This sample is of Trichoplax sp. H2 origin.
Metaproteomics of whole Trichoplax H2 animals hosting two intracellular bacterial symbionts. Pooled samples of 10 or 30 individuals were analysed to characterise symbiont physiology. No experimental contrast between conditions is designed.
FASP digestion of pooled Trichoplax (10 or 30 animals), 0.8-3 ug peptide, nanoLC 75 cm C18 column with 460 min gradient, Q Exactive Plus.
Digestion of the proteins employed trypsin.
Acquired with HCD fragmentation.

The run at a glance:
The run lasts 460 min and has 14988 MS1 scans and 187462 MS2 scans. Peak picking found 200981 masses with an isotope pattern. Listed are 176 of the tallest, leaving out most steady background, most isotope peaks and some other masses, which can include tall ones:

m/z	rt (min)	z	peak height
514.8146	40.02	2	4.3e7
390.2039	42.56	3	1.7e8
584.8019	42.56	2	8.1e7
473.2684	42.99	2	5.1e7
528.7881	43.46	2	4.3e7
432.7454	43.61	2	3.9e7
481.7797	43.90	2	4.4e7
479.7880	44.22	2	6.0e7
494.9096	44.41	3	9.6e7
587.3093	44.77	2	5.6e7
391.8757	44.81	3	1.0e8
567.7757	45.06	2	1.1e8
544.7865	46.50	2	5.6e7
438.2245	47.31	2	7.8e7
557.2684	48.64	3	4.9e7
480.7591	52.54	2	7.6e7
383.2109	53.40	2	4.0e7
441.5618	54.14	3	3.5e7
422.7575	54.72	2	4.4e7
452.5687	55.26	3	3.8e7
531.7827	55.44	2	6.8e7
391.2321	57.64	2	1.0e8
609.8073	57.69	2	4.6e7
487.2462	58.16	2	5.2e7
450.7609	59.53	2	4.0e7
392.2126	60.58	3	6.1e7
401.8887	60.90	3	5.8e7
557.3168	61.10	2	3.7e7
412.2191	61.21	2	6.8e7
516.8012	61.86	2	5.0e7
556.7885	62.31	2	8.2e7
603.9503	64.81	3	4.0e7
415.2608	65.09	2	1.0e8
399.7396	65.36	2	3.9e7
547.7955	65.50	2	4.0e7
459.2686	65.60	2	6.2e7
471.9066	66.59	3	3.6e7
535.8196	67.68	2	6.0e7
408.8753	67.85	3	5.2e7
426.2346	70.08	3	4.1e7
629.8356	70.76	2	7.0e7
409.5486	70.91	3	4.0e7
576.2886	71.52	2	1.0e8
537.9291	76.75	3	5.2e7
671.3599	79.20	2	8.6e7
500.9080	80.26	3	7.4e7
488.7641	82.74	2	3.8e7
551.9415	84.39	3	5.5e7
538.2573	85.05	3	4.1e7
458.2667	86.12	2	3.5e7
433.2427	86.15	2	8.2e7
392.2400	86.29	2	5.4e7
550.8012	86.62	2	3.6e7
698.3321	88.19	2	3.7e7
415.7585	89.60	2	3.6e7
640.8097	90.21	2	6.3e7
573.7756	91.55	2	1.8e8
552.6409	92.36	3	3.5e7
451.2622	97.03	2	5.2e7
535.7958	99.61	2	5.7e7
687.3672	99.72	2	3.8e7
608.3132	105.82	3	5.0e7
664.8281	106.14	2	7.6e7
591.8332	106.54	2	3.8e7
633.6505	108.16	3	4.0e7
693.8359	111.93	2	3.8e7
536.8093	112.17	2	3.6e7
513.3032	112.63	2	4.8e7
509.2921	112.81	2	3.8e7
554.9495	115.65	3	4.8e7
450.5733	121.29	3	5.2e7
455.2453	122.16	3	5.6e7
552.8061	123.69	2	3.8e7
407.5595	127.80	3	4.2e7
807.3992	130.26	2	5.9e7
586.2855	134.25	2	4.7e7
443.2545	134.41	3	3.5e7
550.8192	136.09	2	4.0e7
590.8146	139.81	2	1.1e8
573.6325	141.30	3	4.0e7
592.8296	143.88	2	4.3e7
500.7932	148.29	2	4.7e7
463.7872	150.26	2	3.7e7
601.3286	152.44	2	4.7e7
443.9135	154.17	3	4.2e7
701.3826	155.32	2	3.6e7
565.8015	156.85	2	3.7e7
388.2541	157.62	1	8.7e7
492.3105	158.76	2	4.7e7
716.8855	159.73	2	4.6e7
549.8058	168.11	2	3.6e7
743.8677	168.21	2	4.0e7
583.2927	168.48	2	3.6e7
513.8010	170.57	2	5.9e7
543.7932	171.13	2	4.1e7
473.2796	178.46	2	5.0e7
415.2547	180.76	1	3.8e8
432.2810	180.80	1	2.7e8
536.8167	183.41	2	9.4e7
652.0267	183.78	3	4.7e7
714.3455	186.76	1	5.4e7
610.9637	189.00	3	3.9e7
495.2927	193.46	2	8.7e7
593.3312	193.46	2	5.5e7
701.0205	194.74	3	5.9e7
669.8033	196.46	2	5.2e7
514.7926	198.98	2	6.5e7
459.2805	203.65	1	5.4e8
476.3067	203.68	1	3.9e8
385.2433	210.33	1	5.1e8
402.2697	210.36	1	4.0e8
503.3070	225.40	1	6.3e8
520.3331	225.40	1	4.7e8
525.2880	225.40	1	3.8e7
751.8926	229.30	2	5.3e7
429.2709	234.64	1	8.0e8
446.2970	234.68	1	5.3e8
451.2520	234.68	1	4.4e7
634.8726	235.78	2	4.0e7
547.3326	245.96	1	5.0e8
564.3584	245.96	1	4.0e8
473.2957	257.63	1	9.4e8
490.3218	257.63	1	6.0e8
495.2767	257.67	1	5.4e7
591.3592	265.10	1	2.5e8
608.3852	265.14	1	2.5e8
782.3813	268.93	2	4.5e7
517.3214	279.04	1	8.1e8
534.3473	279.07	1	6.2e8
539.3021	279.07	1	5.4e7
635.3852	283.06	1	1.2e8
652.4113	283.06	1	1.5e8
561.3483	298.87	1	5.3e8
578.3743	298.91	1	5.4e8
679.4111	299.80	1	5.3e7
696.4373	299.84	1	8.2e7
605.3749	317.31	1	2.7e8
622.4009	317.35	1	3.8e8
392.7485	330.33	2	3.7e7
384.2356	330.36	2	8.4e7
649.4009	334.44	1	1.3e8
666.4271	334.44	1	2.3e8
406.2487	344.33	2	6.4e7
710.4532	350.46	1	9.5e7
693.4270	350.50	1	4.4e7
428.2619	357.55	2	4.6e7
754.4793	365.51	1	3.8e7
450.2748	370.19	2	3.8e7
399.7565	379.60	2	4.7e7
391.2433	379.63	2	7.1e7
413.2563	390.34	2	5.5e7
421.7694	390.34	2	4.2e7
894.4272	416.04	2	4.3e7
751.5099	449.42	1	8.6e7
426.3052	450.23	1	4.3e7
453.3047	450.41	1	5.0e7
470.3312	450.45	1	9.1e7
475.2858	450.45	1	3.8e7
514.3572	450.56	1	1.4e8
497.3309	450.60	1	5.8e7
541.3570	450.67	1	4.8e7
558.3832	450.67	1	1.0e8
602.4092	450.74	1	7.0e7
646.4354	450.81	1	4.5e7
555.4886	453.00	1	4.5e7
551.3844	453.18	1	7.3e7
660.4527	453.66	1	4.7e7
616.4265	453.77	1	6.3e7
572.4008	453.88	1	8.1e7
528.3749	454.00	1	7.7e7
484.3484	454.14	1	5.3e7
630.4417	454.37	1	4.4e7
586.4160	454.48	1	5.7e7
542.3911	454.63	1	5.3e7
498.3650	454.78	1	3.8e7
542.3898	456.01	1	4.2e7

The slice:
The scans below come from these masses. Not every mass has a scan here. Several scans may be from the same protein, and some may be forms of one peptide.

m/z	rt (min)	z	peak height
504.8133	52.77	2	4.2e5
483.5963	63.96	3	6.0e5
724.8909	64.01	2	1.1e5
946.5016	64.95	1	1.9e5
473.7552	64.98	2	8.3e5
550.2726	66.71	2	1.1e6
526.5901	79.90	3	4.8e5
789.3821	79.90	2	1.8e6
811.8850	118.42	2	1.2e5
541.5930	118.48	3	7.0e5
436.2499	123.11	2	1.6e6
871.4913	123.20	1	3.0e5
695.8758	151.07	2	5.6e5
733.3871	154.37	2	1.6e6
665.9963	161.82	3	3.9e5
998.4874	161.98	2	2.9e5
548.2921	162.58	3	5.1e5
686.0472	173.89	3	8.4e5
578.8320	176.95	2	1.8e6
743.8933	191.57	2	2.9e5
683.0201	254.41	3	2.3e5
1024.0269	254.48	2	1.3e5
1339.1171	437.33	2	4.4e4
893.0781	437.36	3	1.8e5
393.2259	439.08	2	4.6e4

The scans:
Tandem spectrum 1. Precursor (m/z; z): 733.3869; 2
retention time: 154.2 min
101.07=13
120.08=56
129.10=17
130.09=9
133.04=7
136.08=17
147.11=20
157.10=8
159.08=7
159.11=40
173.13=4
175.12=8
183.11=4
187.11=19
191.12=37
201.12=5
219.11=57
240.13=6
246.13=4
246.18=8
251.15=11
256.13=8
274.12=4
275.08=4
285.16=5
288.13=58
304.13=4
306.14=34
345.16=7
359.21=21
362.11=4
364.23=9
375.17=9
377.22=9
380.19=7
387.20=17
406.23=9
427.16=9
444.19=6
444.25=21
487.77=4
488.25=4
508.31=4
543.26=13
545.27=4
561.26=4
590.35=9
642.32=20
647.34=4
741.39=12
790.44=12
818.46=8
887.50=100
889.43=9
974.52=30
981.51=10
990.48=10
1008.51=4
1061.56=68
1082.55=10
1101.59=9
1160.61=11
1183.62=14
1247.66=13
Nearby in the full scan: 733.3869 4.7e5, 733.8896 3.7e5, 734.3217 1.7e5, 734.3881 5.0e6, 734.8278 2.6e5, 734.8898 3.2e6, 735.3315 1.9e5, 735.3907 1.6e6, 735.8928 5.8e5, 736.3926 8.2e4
Assignment: FASVSSPGPQYVVK 0.99
Fragment annotation:
147.11  y1
246.18  y2
508.31  y4
790.44  y7
887.50  y8
444.25  y8(2+)
974.52  y9
487.77  y9(2+)
1061.56  y10
1247.66  y12
219.11  b2
306.14  b3
129.10  y1-H2O
130.09  y1-NH3
288.13  b3-H2O
387.20  b4-H2O
561.26  b6-H2O
191.12  a2
159.08  int AS
159.11  int SV-CO
187.11  int SV
380.19  int PGPQ
488.25  int PQYV
543.26  int PGPQY
642.32  int PGPQYV
101.07  imm(Q)
120.08  imm(F)
136.08  imm(Y)

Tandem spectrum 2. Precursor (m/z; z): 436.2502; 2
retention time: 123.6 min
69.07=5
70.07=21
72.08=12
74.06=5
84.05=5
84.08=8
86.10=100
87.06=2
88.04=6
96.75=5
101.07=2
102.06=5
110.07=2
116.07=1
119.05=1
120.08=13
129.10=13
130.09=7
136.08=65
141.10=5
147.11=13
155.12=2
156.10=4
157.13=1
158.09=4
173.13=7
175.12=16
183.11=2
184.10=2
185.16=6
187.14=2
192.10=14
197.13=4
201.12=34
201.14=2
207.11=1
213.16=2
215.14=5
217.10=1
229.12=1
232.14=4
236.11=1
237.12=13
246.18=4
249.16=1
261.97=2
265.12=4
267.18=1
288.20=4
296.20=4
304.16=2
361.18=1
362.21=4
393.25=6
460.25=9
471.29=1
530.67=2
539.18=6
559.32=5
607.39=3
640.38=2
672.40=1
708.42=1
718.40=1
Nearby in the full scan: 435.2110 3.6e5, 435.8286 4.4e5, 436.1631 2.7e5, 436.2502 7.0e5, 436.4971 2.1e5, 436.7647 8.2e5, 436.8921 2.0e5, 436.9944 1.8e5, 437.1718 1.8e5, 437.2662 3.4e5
Assignment: YTTIFVK 0.95
Fragment annotation:
147.11  y1
246.18  y2
393.25  y3
607.39  y5
708.42  y6
265.12  b2
129.10  y1-H2O
130.09  y1-NH3
237.12  a2
187.14  int TI-CO
197.13  int TI-H2O
215.14  int TI
362.21  int TIF
72.08  imm(V)
74.06  imm(T)
84.08  imm(K-NH3)
86.10  imm(L/I)
120.08  imm(F)
136.08  imm(Y)

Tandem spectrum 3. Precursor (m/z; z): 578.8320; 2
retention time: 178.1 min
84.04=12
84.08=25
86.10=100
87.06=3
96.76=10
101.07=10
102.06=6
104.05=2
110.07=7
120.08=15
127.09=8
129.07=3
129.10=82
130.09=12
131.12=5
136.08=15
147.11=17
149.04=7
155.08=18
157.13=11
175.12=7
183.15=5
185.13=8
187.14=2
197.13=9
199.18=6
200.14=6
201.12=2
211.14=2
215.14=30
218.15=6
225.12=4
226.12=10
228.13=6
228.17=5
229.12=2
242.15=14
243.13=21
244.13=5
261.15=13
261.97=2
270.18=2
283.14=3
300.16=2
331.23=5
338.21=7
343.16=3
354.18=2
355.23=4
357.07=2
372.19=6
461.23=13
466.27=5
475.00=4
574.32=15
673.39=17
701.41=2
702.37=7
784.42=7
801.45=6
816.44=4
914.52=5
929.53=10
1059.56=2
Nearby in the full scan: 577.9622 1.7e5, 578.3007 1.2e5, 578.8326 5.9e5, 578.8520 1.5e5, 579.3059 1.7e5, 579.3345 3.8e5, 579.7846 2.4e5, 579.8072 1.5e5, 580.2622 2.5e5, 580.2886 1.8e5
Assignment: ELLQVIAENK 0.99
Fragment annotation:
147.11  y1
261.15  y2
461.23  y4
574.32  y5
673.39  y6
801.45  y7
914.52  y8
243.13  b2
129.10  y1-H2O
130.09  y1-NH3
244.13  y2-NH3
372.19  y3-H2O
784.42  y7-NH3
225.12  b2-H2O
338.21  b3-H2O
466.27  b4-H2O
102.06  a1
215.14  a2
157.13  int IA-CO
185.13  int IA
200.14  int QV-CO
228.13  int QV
242.15  int LQ
355.23  int LLQ
84.04  imm(E-H2O)
84.08  imm(K-NH3)
86.10  imm(L/I)
87.06  imm(N)
101.07  imm(Q)

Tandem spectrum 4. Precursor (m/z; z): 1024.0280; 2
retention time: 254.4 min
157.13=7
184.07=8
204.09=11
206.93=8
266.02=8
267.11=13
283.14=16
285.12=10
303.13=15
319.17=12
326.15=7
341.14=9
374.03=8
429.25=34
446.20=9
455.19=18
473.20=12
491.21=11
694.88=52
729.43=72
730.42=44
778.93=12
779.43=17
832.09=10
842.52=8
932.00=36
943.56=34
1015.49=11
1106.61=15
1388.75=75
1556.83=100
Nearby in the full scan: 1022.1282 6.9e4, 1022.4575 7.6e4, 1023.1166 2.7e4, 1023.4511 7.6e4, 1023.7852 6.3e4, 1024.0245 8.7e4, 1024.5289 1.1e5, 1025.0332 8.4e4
Assignment: STNSTPAPNAYTLPSLLGSR 0.90
Fragment annotation:
319.17  y3
729.43  y7
842.52  y8
943.56  y9
1106.61  y10
1388.75  y13
694.88  y13(2+)
1556.83  y15
778.93  y15(2+)
303.13  b3
491.21  b5
285.12  b3-H2O
473.20  b5-H2O
283.14  int APN
779.43  y15(2+) isotope

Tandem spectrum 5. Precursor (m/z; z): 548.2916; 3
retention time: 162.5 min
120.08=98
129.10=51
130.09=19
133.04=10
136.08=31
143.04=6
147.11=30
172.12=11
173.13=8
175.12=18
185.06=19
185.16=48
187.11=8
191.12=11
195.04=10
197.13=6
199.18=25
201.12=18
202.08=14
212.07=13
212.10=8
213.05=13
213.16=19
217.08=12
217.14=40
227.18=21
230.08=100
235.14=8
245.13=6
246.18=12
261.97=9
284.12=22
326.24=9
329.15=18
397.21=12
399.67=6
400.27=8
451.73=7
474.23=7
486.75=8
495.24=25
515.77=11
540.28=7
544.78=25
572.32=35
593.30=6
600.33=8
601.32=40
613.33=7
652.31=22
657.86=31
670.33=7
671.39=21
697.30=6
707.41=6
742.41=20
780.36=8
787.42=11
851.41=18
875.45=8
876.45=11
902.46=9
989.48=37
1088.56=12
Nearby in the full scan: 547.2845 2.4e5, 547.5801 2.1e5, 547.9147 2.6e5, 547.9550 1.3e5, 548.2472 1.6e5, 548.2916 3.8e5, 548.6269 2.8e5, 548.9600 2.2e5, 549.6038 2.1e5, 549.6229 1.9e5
Assignment: DNVLLVSC(cam)AVGDRPK 0.99
Fragment annotation:
147.11  y1
400.27  y3
572.32  y5
671.39  y6
742.41  y7
902.46  y8
451.73  y8(2+)
989.48  y9
495.24  y9(2+)
1088.56  y10
544.78  y10(2+)
601.32  y11(2+)
657.86  y12(2+)
707.41  y13(2+)
230.08  b2
329.15  b3
129.10  y1-H2O
130.09  y1-NH3
212.07  b2-H2O
213.05  b2-NH3
202.08  a2
185.16  int VL-CO
187.11  int VS
199.18  int LL-CO
213.16  int VL
227.18  int LL
326.24  int VLL
133.04  imm(C(cam))

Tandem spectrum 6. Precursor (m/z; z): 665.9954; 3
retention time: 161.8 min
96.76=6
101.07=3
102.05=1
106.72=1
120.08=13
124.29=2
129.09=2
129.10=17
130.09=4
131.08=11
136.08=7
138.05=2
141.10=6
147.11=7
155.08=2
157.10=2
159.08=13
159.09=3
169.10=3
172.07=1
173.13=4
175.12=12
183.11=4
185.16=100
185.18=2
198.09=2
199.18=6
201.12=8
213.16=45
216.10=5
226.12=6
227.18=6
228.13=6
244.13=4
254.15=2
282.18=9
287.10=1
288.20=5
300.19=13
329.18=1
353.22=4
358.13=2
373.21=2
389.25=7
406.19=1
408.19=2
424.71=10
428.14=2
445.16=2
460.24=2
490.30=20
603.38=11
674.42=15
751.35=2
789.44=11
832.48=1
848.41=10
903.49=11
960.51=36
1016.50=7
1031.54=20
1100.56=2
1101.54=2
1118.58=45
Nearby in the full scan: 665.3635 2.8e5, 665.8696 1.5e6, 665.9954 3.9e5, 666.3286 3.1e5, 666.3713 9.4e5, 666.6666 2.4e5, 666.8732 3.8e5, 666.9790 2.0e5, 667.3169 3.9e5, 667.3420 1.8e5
Assignment: INTTSSFQTPAPGAYSPEK 0.90
Fragment annotation:
147.11  y1
373.21  y3
460.24  y4
848.41  y8
424.71  y8(2+)
1016.50  y10
228.13  b2
329.18  b3
751.35  b7
129.10  y1-H2O
130.09  y1-NH3
101.07  imm(Q)
102.05  imm(E)
120.08  imm(F)
136.08  imm(Y)
Probable second peptide in the scan: VLSAGNDALTTLR/2 at m/z 665.87, with y1 175.12, b2 213.16, y2 288.20, b3 300.19, y3 389.25, y4 490.30, y5 603.38, y6 674.42, y7 789.44, y8 903.49, y9 960.51, y10 1031.54, y11 1118.58

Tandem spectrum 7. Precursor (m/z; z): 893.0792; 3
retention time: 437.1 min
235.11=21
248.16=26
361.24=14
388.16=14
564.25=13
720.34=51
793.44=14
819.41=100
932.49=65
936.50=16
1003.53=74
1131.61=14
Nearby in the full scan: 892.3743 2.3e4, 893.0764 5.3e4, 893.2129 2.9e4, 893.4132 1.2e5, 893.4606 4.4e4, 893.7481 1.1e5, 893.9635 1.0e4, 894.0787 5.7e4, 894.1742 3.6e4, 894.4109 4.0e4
Assignment: FSLDDMLSFAAC(cam)GMQAIVDDEITK 0.90
Fragment annotation:
248.16  y2
361.24  y3
720.34  y6
819.41  y7
932.49  y8
1003.53  y9
235.11  b2
388.16  int GMQA

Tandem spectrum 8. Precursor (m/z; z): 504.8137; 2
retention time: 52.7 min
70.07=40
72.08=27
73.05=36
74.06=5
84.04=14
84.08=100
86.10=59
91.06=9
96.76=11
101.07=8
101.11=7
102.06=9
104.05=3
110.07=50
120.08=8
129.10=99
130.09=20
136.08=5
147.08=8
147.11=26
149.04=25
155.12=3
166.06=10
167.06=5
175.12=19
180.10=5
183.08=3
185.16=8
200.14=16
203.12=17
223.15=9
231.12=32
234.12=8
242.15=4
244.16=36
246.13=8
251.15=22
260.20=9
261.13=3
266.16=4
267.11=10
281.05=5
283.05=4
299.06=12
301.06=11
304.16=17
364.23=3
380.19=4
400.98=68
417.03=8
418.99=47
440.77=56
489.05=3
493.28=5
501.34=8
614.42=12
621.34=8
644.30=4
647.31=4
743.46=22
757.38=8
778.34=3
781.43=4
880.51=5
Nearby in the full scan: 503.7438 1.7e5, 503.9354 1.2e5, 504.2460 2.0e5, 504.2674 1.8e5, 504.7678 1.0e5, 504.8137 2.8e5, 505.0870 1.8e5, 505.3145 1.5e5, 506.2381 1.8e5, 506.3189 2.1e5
Assignment: KHEIIQLK 0.99
Fragment annotation:
147.11  y1
260.20  y2
501.34  y4
614.42  y5
743.46  y6
880.51  y7
440.77  y7(2+)
266.16  b2
129.10  y1-H2O
130.09  y1-NH3
101.11  a1
380.19  int HEI
493.28  int HEII
84.04  imm(E-H2O)
84.08  imm(K-NH3)
86.10  imm(L/I)
101.07  imm(Q)
102.06  imm(E)
110.07  imm(H)

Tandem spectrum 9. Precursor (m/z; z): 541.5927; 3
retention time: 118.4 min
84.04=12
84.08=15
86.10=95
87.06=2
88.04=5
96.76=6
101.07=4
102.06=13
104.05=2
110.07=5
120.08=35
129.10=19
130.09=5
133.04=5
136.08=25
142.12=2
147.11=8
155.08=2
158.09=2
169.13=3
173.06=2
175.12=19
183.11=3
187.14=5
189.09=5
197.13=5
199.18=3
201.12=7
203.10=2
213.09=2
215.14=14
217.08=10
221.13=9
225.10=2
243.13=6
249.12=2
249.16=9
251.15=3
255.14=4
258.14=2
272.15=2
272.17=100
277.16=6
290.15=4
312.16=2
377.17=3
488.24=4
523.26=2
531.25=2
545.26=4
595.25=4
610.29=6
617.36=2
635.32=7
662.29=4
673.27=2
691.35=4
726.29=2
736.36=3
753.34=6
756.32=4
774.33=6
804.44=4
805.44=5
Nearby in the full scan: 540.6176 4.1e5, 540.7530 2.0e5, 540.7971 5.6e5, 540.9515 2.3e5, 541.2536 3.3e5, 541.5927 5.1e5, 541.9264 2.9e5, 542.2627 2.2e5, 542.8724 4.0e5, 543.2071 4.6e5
Assignment: DGENKETLTFTDPR 0.95
Fragment annotation:
175.12  y1
272.17  y2
488.24  y4
635.32  y5
736.36  y6
173.06  b2
673.27  b6
774.33  b7
158.09  y1-NH3
255.14  y2-NH3
88.04  a1
187.14  int TL-CO
189.09  int TD-CO
197.13  int TL-H2O
213.09  int DP
215.14  int TL
217.08  int TD
221.13  int TF-CO
249.12  int TF
258.14  int KE
84.04  imm(E-H2O)
84.08  imm(K-NH3)
86.10  imm(L/I)
87.06  imm(N)
102.06  imm(E)
120.08  imm(F)

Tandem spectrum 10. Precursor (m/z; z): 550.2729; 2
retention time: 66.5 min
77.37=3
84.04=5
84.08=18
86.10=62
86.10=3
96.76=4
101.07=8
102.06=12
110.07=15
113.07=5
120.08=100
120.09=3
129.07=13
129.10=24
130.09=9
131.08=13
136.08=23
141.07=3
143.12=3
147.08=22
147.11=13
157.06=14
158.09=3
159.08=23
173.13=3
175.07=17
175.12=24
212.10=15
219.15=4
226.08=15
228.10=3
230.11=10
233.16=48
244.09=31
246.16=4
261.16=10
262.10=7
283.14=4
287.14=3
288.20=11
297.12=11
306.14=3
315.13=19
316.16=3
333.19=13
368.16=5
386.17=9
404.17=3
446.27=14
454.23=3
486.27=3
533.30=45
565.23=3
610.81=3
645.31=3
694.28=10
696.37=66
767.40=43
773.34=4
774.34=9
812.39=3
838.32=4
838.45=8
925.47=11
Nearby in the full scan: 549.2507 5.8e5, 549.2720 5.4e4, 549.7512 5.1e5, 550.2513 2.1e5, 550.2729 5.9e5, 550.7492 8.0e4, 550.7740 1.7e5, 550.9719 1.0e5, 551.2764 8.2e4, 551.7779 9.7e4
Assignment: SSSAAYSLSAR 0.99
Fragment annotation:
175.12  y1
246.16  y2
333.19  y3
446.27  y4
533.30  y5
696.37  y6
767.40  y7
838.45  y8
925.47  y9
175.07  b2
262.10  b3
404.17  b5
158.09  y1-NH3
316.16  y3-NH3
454.23  y9-H2O(2+)
157.06  b2-H2O
244.09  b3-H2O
315.13  b4-H2O
386.17  b5-H2O
147.08  a2
131.08  int SA-CO
141.07  int SA-H2O
159.08  int SA
212.10  int SAA-H2O
230.11  int SAA
306.14  int AAY
86.10  imm(L/I)
136.08  imm(Y)

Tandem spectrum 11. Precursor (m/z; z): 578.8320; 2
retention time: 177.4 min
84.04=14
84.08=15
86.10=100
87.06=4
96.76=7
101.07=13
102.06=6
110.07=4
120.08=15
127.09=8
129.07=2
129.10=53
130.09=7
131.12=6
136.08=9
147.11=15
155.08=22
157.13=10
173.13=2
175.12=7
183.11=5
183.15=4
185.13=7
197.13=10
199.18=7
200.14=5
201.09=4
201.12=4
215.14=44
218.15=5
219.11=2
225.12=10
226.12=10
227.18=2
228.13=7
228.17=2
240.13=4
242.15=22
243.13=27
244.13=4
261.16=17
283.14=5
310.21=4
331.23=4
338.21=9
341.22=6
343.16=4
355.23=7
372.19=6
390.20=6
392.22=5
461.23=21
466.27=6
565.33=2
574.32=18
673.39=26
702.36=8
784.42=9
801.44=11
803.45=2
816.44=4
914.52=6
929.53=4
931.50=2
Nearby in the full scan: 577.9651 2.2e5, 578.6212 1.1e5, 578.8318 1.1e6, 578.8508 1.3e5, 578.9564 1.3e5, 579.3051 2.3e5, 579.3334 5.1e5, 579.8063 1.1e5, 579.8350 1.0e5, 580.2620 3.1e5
Same precursor as scan 3. Shared peaks include that scan's b2, y1, y2, y4, y5, y6, y7 and y8.
Assignment: ELLQVIAENK 0.99
Fragment annotation:
147.11  y1
261.16  y2
390.20  y3
461.23  y4
574.32  y5
673.39  y6
801.44  y7
914.52  y8
243.13  b2
129.10  y1-H2O
130.09  y1-NH3
244.13  y2-NH3
372.19  y3-H2O
784.42  y7-NH3
392.22  y7-H2O(2+)
225.12  b2-H2O
338.21  b3-H2O
466.27  b4-H2O
565.33  b5-H2O
102.06  a1
215.14  a2
157.13  int IA-CO
185.13  int IA
199.18  int LL-CO
200.14  int QV-CO
201.09  int AE
227.18  int LL
228.13  int QV
242.15  int LQ
341.22  int LQV
355.23  int LLQ
84.04  imm(E-H2O)
84.08  imm(K-NH3)
86.10  imm(L/I)
87.06  imm(N)
101.07  imm(Q)

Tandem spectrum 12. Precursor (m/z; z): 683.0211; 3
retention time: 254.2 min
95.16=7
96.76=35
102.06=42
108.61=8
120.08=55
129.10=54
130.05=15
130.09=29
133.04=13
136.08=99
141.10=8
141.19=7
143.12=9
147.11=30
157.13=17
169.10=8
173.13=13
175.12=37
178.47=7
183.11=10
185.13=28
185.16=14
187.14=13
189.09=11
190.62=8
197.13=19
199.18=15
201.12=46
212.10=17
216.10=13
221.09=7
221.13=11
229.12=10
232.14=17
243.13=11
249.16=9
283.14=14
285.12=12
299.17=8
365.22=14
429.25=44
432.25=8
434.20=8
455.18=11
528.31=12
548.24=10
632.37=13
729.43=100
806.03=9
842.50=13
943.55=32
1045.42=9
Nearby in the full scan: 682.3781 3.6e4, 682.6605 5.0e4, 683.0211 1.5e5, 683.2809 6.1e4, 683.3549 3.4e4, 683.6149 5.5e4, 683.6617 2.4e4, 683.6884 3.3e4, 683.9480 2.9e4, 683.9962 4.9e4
The same neutral mass as scan 4, in a different charge state and at about the same time. The peaks in common include that scan's y7, y8 and y9.
Assignment: STNSTPAPNAYTLPSLLGSR 0.90
Fragment annotation:
175.12  y1
432.25  y4
632.37  y6
729.43  y7
365.22  y7(2+)
842.50  y8
943.55  y9
189.09  b2
528.31  y5-NH3
285.12  b3-H2O
283.14  int APN
136.08  imm(Y)

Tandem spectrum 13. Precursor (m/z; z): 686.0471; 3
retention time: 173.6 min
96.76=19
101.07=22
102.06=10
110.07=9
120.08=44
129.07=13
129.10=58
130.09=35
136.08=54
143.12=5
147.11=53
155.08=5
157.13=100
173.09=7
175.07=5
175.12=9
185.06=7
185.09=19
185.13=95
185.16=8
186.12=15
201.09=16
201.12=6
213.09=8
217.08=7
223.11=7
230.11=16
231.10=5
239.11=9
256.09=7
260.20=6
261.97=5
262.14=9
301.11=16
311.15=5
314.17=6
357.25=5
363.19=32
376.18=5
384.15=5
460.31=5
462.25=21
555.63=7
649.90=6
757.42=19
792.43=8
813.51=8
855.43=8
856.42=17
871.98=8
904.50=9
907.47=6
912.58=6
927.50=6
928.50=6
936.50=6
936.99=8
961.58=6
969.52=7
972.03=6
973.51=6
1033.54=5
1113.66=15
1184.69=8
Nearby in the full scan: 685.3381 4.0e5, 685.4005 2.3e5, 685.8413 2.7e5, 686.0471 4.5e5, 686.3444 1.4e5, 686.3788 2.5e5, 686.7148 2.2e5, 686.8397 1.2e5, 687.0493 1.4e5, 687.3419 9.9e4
Assignment: LAETQTDLASNVKPQSLIK 0.99
Fragment annotation:
147.11  y1
260.20  y2
460.31  y4
813.51  y7
912.58  y8
1113.66  y10
1184.69  y11
757.42  y14(2+)
871.98  y16(2+)
936.50  y17(2+)
972.03  y18(2+)
185.13  b2
314.17  b3
129.10  y1-H2O
130.09  y1-NH3
927.50  y17-H2O(2+)
855.43  b8-NH3
157.13  a2
173.09  int AE-CO
201.09  int AE
201.12  int SL
213.09  int ET-H2O
217.08  int TD
230.11  int TQ
231.10  int ET
101.07  imm(Q)
102.06  imm(E)

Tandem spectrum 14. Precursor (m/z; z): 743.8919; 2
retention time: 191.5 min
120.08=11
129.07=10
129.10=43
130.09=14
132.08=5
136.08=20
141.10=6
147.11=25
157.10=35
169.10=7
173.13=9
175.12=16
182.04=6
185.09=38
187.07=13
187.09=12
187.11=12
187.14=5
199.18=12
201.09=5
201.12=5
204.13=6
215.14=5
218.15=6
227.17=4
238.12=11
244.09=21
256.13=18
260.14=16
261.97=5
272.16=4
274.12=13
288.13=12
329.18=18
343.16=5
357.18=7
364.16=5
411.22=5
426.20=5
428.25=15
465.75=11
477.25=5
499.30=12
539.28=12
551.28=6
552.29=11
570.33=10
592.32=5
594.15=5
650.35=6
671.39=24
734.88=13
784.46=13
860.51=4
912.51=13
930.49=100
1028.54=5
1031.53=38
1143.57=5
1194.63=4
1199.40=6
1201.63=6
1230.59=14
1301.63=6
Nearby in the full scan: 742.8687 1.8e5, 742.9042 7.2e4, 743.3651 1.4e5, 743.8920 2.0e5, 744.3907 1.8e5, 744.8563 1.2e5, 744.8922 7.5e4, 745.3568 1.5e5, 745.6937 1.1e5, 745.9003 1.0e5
Assignment: VGEGLTPSEELSLR 0.90
Fragment annotation:
175.12  y1
930.49  y8
465.75  y8(2+)
1031.53  y9
157.10  b2
343.16  b4
592.32  y11-H2O(2+)
539.28  b6-H2O
129.10  a2
244.09  int GEG
272.16  int GLT
357.18  int GEGL

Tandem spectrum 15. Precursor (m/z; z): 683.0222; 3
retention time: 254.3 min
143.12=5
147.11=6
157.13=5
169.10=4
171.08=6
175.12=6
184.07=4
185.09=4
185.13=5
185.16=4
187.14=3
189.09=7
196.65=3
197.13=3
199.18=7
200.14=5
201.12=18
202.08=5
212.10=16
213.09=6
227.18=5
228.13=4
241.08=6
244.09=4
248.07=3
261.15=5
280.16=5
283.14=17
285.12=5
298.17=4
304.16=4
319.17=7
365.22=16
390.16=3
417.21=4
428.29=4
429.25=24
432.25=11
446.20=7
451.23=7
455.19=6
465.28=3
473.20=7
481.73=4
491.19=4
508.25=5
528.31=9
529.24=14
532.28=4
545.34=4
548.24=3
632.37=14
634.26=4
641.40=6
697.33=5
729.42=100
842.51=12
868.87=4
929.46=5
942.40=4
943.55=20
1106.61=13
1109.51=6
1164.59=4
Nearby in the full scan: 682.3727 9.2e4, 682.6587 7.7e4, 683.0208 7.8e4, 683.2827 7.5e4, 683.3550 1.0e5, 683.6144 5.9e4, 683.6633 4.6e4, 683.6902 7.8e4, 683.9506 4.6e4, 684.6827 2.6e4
Same precursor as scan 12 and at about the same time. Shared peaks include that scan's b2, y1, y4, y6, y7, y7(2+), y8 and y9.
Assignment: STNSTPAPNAYTLPSLLGSR 0.99
Fragment annotation:
175.12  y1
319.17  y3
432.25  y4
545.34  y5
632.37  y6
729.42  y7
365.22  y7(2+)
842.51  y8
943.55  y9
1106.61  y10
189.09  b2
390.16  b4
528.31  y5-NH3
171.08  b2-H2O
285.12  b3-H2O
473.20  b5-H2O
169.10  int PA
184.07  int NS-H2O
185.09  int PS
199.18  int LL-CO
201.12  int SL
202.08  int NS
212.10  int PN
227.18  int LL
280.16  int LPS-H2O
283.14  int APN
298.17  int LPS
451.23  int PAPNA

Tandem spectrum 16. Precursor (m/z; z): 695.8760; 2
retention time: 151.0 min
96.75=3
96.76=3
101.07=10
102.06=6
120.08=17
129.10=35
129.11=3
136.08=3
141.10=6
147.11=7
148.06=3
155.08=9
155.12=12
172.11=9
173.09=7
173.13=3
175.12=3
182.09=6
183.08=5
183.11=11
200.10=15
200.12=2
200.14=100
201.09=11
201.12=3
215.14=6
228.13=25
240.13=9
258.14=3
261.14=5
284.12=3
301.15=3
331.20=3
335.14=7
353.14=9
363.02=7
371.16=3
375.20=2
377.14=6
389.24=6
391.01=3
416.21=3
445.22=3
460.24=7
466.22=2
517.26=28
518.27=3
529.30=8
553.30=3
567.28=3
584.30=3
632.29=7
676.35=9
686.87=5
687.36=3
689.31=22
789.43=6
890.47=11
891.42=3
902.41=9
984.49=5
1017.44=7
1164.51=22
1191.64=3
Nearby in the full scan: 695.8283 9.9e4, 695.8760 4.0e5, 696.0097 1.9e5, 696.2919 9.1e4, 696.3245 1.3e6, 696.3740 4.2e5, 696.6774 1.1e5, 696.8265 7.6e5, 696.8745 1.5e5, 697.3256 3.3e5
Assignment: QATSLTIGTEKIE 0.99
Fragment annotation:
148.06  y1
261.14  y2
389.24  y3
518.27  y4
676.35  y6
789.43  y7
890.47  y8
1191.64  y11
200.10  b2
301.15  b3
182.09  b2-H2O
183.08  b2-NH3
284.12  b3-NH3
371.16  b4-NH3
584.30  b6-H2O
984.49  b10-H2O
101.07  a1
172.11  a2
686.87  parent-H2O(2+)
687.36  parent-NH3(2+)
416.21  int GTEK
102.06  imm(E)

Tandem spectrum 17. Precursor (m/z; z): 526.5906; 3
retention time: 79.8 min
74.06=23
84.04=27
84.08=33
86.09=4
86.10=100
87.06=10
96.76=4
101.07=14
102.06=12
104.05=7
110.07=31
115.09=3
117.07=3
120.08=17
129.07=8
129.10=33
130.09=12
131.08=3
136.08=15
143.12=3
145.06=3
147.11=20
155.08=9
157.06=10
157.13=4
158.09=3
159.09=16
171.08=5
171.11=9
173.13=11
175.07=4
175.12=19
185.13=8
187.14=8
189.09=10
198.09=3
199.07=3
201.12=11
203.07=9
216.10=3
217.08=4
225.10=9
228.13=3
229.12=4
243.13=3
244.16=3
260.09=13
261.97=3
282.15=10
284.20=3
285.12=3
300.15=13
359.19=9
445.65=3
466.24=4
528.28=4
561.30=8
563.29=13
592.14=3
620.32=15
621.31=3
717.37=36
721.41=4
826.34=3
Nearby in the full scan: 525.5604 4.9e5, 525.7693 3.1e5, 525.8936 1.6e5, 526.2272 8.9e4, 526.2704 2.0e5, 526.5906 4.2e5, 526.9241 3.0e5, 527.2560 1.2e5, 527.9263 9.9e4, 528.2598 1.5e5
Assignment: ISTSNEQTPGPGAYR 0.90
Fragment annotation:
175.12  y1
466.24  y4
563.29  y5
282.15  y5(2+)
620.32  y6
717.37  y7
359.19  y7(2+)
201.12  b2
158.09  y1-NH3
173.13  a2
74.06  imm(T)
84.04  imm(E-H2O)
86.10  imm(L/I)
87.06  imm(N)
101.07  imm(Q)
102.06  imm(E)
136.08  imm(Y)

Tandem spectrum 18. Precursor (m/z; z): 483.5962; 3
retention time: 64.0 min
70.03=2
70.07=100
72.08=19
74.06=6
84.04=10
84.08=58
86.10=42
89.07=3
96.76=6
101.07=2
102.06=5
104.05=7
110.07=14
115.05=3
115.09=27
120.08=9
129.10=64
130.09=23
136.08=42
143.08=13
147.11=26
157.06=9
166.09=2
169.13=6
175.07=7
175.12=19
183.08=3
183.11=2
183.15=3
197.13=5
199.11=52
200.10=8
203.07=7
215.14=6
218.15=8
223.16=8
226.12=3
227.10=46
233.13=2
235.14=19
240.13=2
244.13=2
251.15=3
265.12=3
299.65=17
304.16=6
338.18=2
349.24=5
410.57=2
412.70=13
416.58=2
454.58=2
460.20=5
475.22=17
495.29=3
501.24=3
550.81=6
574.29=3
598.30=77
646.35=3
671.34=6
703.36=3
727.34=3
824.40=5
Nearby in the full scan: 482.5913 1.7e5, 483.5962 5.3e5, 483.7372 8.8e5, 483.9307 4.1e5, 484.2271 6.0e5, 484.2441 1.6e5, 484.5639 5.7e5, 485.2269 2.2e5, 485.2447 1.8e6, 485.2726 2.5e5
Assignment: SDKEYEIRPIAK 0.99
Fragment annotation:
147.11  y1
74.06  y1(2+)
218.15  y2
349.24  y6(2+)
495.29  y8(2+)
454.58  y11(3+)
203.07  b2
166.09  b3(2+)
460.20  b4
129.10  y1-H2O
130.09  y1-NH3
550.81  y9-H2O(2+)
175.07  a2
70.07  imm(P)
84.04  imm(E-H2O)
84.08  imm(K-NH3)
86.10  imm(L/I)
102.06  imm(E)
136.08  imm(Y)

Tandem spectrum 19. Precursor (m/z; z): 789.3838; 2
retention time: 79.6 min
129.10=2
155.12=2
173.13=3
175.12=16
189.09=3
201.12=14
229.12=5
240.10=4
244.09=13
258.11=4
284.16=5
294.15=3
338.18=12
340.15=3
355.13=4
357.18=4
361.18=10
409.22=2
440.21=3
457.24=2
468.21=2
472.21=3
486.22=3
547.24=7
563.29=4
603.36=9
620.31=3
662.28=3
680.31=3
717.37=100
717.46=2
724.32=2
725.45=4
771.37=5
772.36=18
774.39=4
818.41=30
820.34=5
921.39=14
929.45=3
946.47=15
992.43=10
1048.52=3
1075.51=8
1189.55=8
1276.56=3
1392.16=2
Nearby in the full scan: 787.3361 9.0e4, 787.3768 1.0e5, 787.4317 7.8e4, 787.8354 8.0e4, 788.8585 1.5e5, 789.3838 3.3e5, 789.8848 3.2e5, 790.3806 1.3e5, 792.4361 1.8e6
Same neutral mass as scan 17, in a different charge state and at about the same time. Shared peaks include scan 17's b2, y1, y5, y6 and y7.
Assignment: ISTSNEQTPGPGAYR 0.99
Fragment annotation:
175.12  y1
338.18  y2
409.22  y3
563.29  y5
620.31  y6
717.37  y7
818.41  y8
946.47  y9
1075.51  y10
1189.55  y11
201.12  b2
929.45  y9-NH3
680.31  y13-H2O(2+)
724.32  y14-NH3(2+)
284.16  b3-H2O
486.22  b5-NH3
173.13  a2
189.09  int ST
240.10  int EQ-H2O
244.09  int NE
258.11  int EQ

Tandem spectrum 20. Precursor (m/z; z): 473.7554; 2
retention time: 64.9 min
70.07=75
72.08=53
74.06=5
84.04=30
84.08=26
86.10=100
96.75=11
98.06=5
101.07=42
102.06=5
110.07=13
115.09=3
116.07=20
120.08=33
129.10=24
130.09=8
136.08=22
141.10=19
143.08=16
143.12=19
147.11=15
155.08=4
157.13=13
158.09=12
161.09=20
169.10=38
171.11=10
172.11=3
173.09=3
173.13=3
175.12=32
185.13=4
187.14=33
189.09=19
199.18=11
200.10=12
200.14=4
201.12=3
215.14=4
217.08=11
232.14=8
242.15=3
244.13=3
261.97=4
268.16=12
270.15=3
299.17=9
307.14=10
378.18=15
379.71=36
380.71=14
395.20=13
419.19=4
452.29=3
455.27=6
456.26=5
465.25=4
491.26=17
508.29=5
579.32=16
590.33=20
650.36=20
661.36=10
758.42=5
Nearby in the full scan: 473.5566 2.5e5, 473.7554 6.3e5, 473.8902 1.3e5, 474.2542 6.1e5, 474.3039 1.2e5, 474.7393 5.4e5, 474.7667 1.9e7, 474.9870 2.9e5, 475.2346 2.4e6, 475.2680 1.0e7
Assignment: STPAVIAC(cam)K 0.99
Fragment annotation:
147.11  y1
307.14  y2
378.18  y3
491.26  y4
590.33  y5
661.36  y6
758.42  y7
379.71  y7(2+)
189.09  b2
129.10  y1-H2O
130.09  y1-NH3
161.09  a2
268.16  int PAV
452.29  int PAVIA
70.07  imm(P)
72.08  imm(V)
74.06  imm(T)
84.08  imm(K-NH3)
86.10  imm(L/I)

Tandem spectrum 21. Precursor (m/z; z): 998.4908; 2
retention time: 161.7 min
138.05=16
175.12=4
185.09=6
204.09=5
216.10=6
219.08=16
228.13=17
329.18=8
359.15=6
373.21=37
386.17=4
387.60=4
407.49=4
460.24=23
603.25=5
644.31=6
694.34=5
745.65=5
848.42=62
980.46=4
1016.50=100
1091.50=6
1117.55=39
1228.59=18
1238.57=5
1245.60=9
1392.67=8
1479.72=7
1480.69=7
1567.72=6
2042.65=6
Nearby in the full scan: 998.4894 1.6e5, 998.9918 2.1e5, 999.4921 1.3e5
Same neutral mass as scan 6, at another charge and at about the same time. Shared peaks include scan 6's b2, b3, y3, y4, y8 and y10.
Assignment: INTTSSFQTPAPGAYSPEK 0.99
Fragment annotation:
373.21  y3
460.24  y4
694.34  y6
848.42  y8
1016.50  y10
1117.55  y11
1392.67  y13
1479.72  y14
228.13  b2
329.18  b3
980.46  b9
1245.60  b12
1228.59  b12-NH3
185.09  int SP
216.10  int NT

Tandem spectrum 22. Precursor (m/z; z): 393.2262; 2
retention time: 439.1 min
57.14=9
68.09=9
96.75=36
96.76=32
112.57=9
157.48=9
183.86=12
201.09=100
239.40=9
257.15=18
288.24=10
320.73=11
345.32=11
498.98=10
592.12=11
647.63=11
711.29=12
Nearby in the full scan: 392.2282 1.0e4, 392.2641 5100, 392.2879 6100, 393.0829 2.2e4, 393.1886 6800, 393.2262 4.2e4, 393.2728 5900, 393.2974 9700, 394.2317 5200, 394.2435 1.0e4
Assignment: AEPIIDK 0.60; something else 0.40
Fragment annotation:
201.09  b2

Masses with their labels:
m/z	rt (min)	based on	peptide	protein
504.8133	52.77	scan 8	KHEIIQLK	Thioredoxin domain-containing protein 17 (B3SAM7)
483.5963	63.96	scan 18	SDKEYEIRPIAK	Heat shock 70 kDa protein 14 (B3SC45)
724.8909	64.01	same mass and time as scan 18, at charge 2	SDKEYEIRPIAK	Heat shock 70 kDa protein 14 (B3SC45)
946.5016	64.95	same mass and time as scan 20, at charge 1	STPAVIAC(cam)K	Heat shock 70 kDa protein 14 (B3SC45)
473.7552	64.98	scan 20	STPAVIAC(cam)K	Heat shock 70 kDa protein 14 (B3SC45)
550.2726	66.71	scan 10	SSSAAYSLSAR	Uncharacterized protein (B3SC03)
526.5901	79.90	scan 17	ISTSNEQTPGPGAYR	Uncharacterized protein (B3SC03)
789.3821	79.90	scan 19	ISTSNEQTPGPGAYR	Uncharacterized protein (B3SC03)
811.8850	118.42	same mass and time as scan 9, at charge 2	DGENKETLTFTDPR	Uncharacterized protein (B3RNA2)
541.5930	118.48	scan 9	DGENKETLTFTDPR	Uncharacterized protein (B3RNA2)
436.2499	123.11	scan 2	YTTIFVK	Thioredoxin domain-containing protein 17 (B3SAM7)
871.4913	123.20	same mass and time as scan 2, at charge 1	YTTIFVK	Thioredoxin domain-containing protein 17 (B3SAM7)
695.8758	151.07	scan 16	QATSLTIGTEKIE	Heat shock 70 kDa protein 14 (B3SC45)
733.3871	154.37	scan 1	FASVSSPGPQYVVK	Uncharacterized protein (B3SC03)
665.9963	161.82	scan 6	INTTSSFQTPAPGAYSPEK	Uncharacterized protein (B3SC03)
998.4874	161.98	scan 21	INTTSSFQTPAPGAYSPEK	Uncharacterized protein (B3SC03)
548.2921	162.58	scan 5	DNVLLVSC(cam)AVGDRPK	Thioredoxin domain-containing protein 17 (B3SAM7)
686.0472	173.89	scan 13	LAETQTDLASNVKPQSLIK	Uncharacterized protein (B3RNA2)
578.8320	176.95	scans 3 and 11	ELLQVIAENK	Thioredoxin domain-containing protein 17 (B3SAM7)
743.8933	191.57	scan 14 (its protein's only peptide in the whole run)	VGEGLTPSEELSLR	RRM domain-containing protein (B3RQW5) (rests on one peptide)
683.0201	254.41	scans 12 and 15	STNSTPAPNAYTLPSLLGSR	Uncharacterized protein (B3SC03)
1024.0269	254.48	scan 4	STNSTPAPNAYTLPSLLGSR	Uncharacterized protein (B3SC03)
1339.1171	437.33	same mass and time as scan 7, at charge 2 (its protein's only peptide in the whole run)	FSLDDMLSFAAC(cam)GMQAIVDDEITK	Phospholipid/glycerol acyltransferase domain-containing protein (B3S8V7) (rests on one peptide)
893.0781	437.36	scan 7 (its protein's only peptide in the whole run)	FSLDDMLSFAAC(cam)GMQAIVDDEITK	Phospholipid/glycerol acyltransferase domain-containing protein (B3S8V7) (rests on one peptide)
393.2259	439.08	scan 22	AEPIIDK (uncertain)	Thioredoxin domain-containing protein 17 (B3SAM7), if the peptide is right

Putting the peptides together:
- Scans 1, 4, 6, 10, 12, 15, 17, 19 and 21: 5 peptides of Uncharacterized protein (TRIADDRAFT_33050, B3SC03, Trichoplax adhaerens). These scans cover residues 47-60, 80-98, 120-139, 144-154 and 157-171 of its 241 residues.
- Scans 2, 3, 5, 8 and 11: 4 peptides of Thioredoxin domain-containing protein 17 (TRIADDRAFT_61314, B3SAM7, Trichoplax adhaerens). These scans cover residues 11-20, 23-29, 61-75 and 85-92 of its 107 residues. Scan 22 may belong here too.
- Scans 9 and 13: 2 peptides of Uncharacterized protein (TRIADDRAFT_53093, B3RNA2, Trichoplax adhaerens). These scans cover residues 20-33 and 107-125 of its 231 residues.
- Scans 16, 18 and 20: 3 peptides of Heat shock 70 kDa protein 14 (TRIADDRAFT_61844, B3SC45, Trichoplax adhaerens). These scans cover residues 34-42, 450-461 and 498-510 of its 510 residues.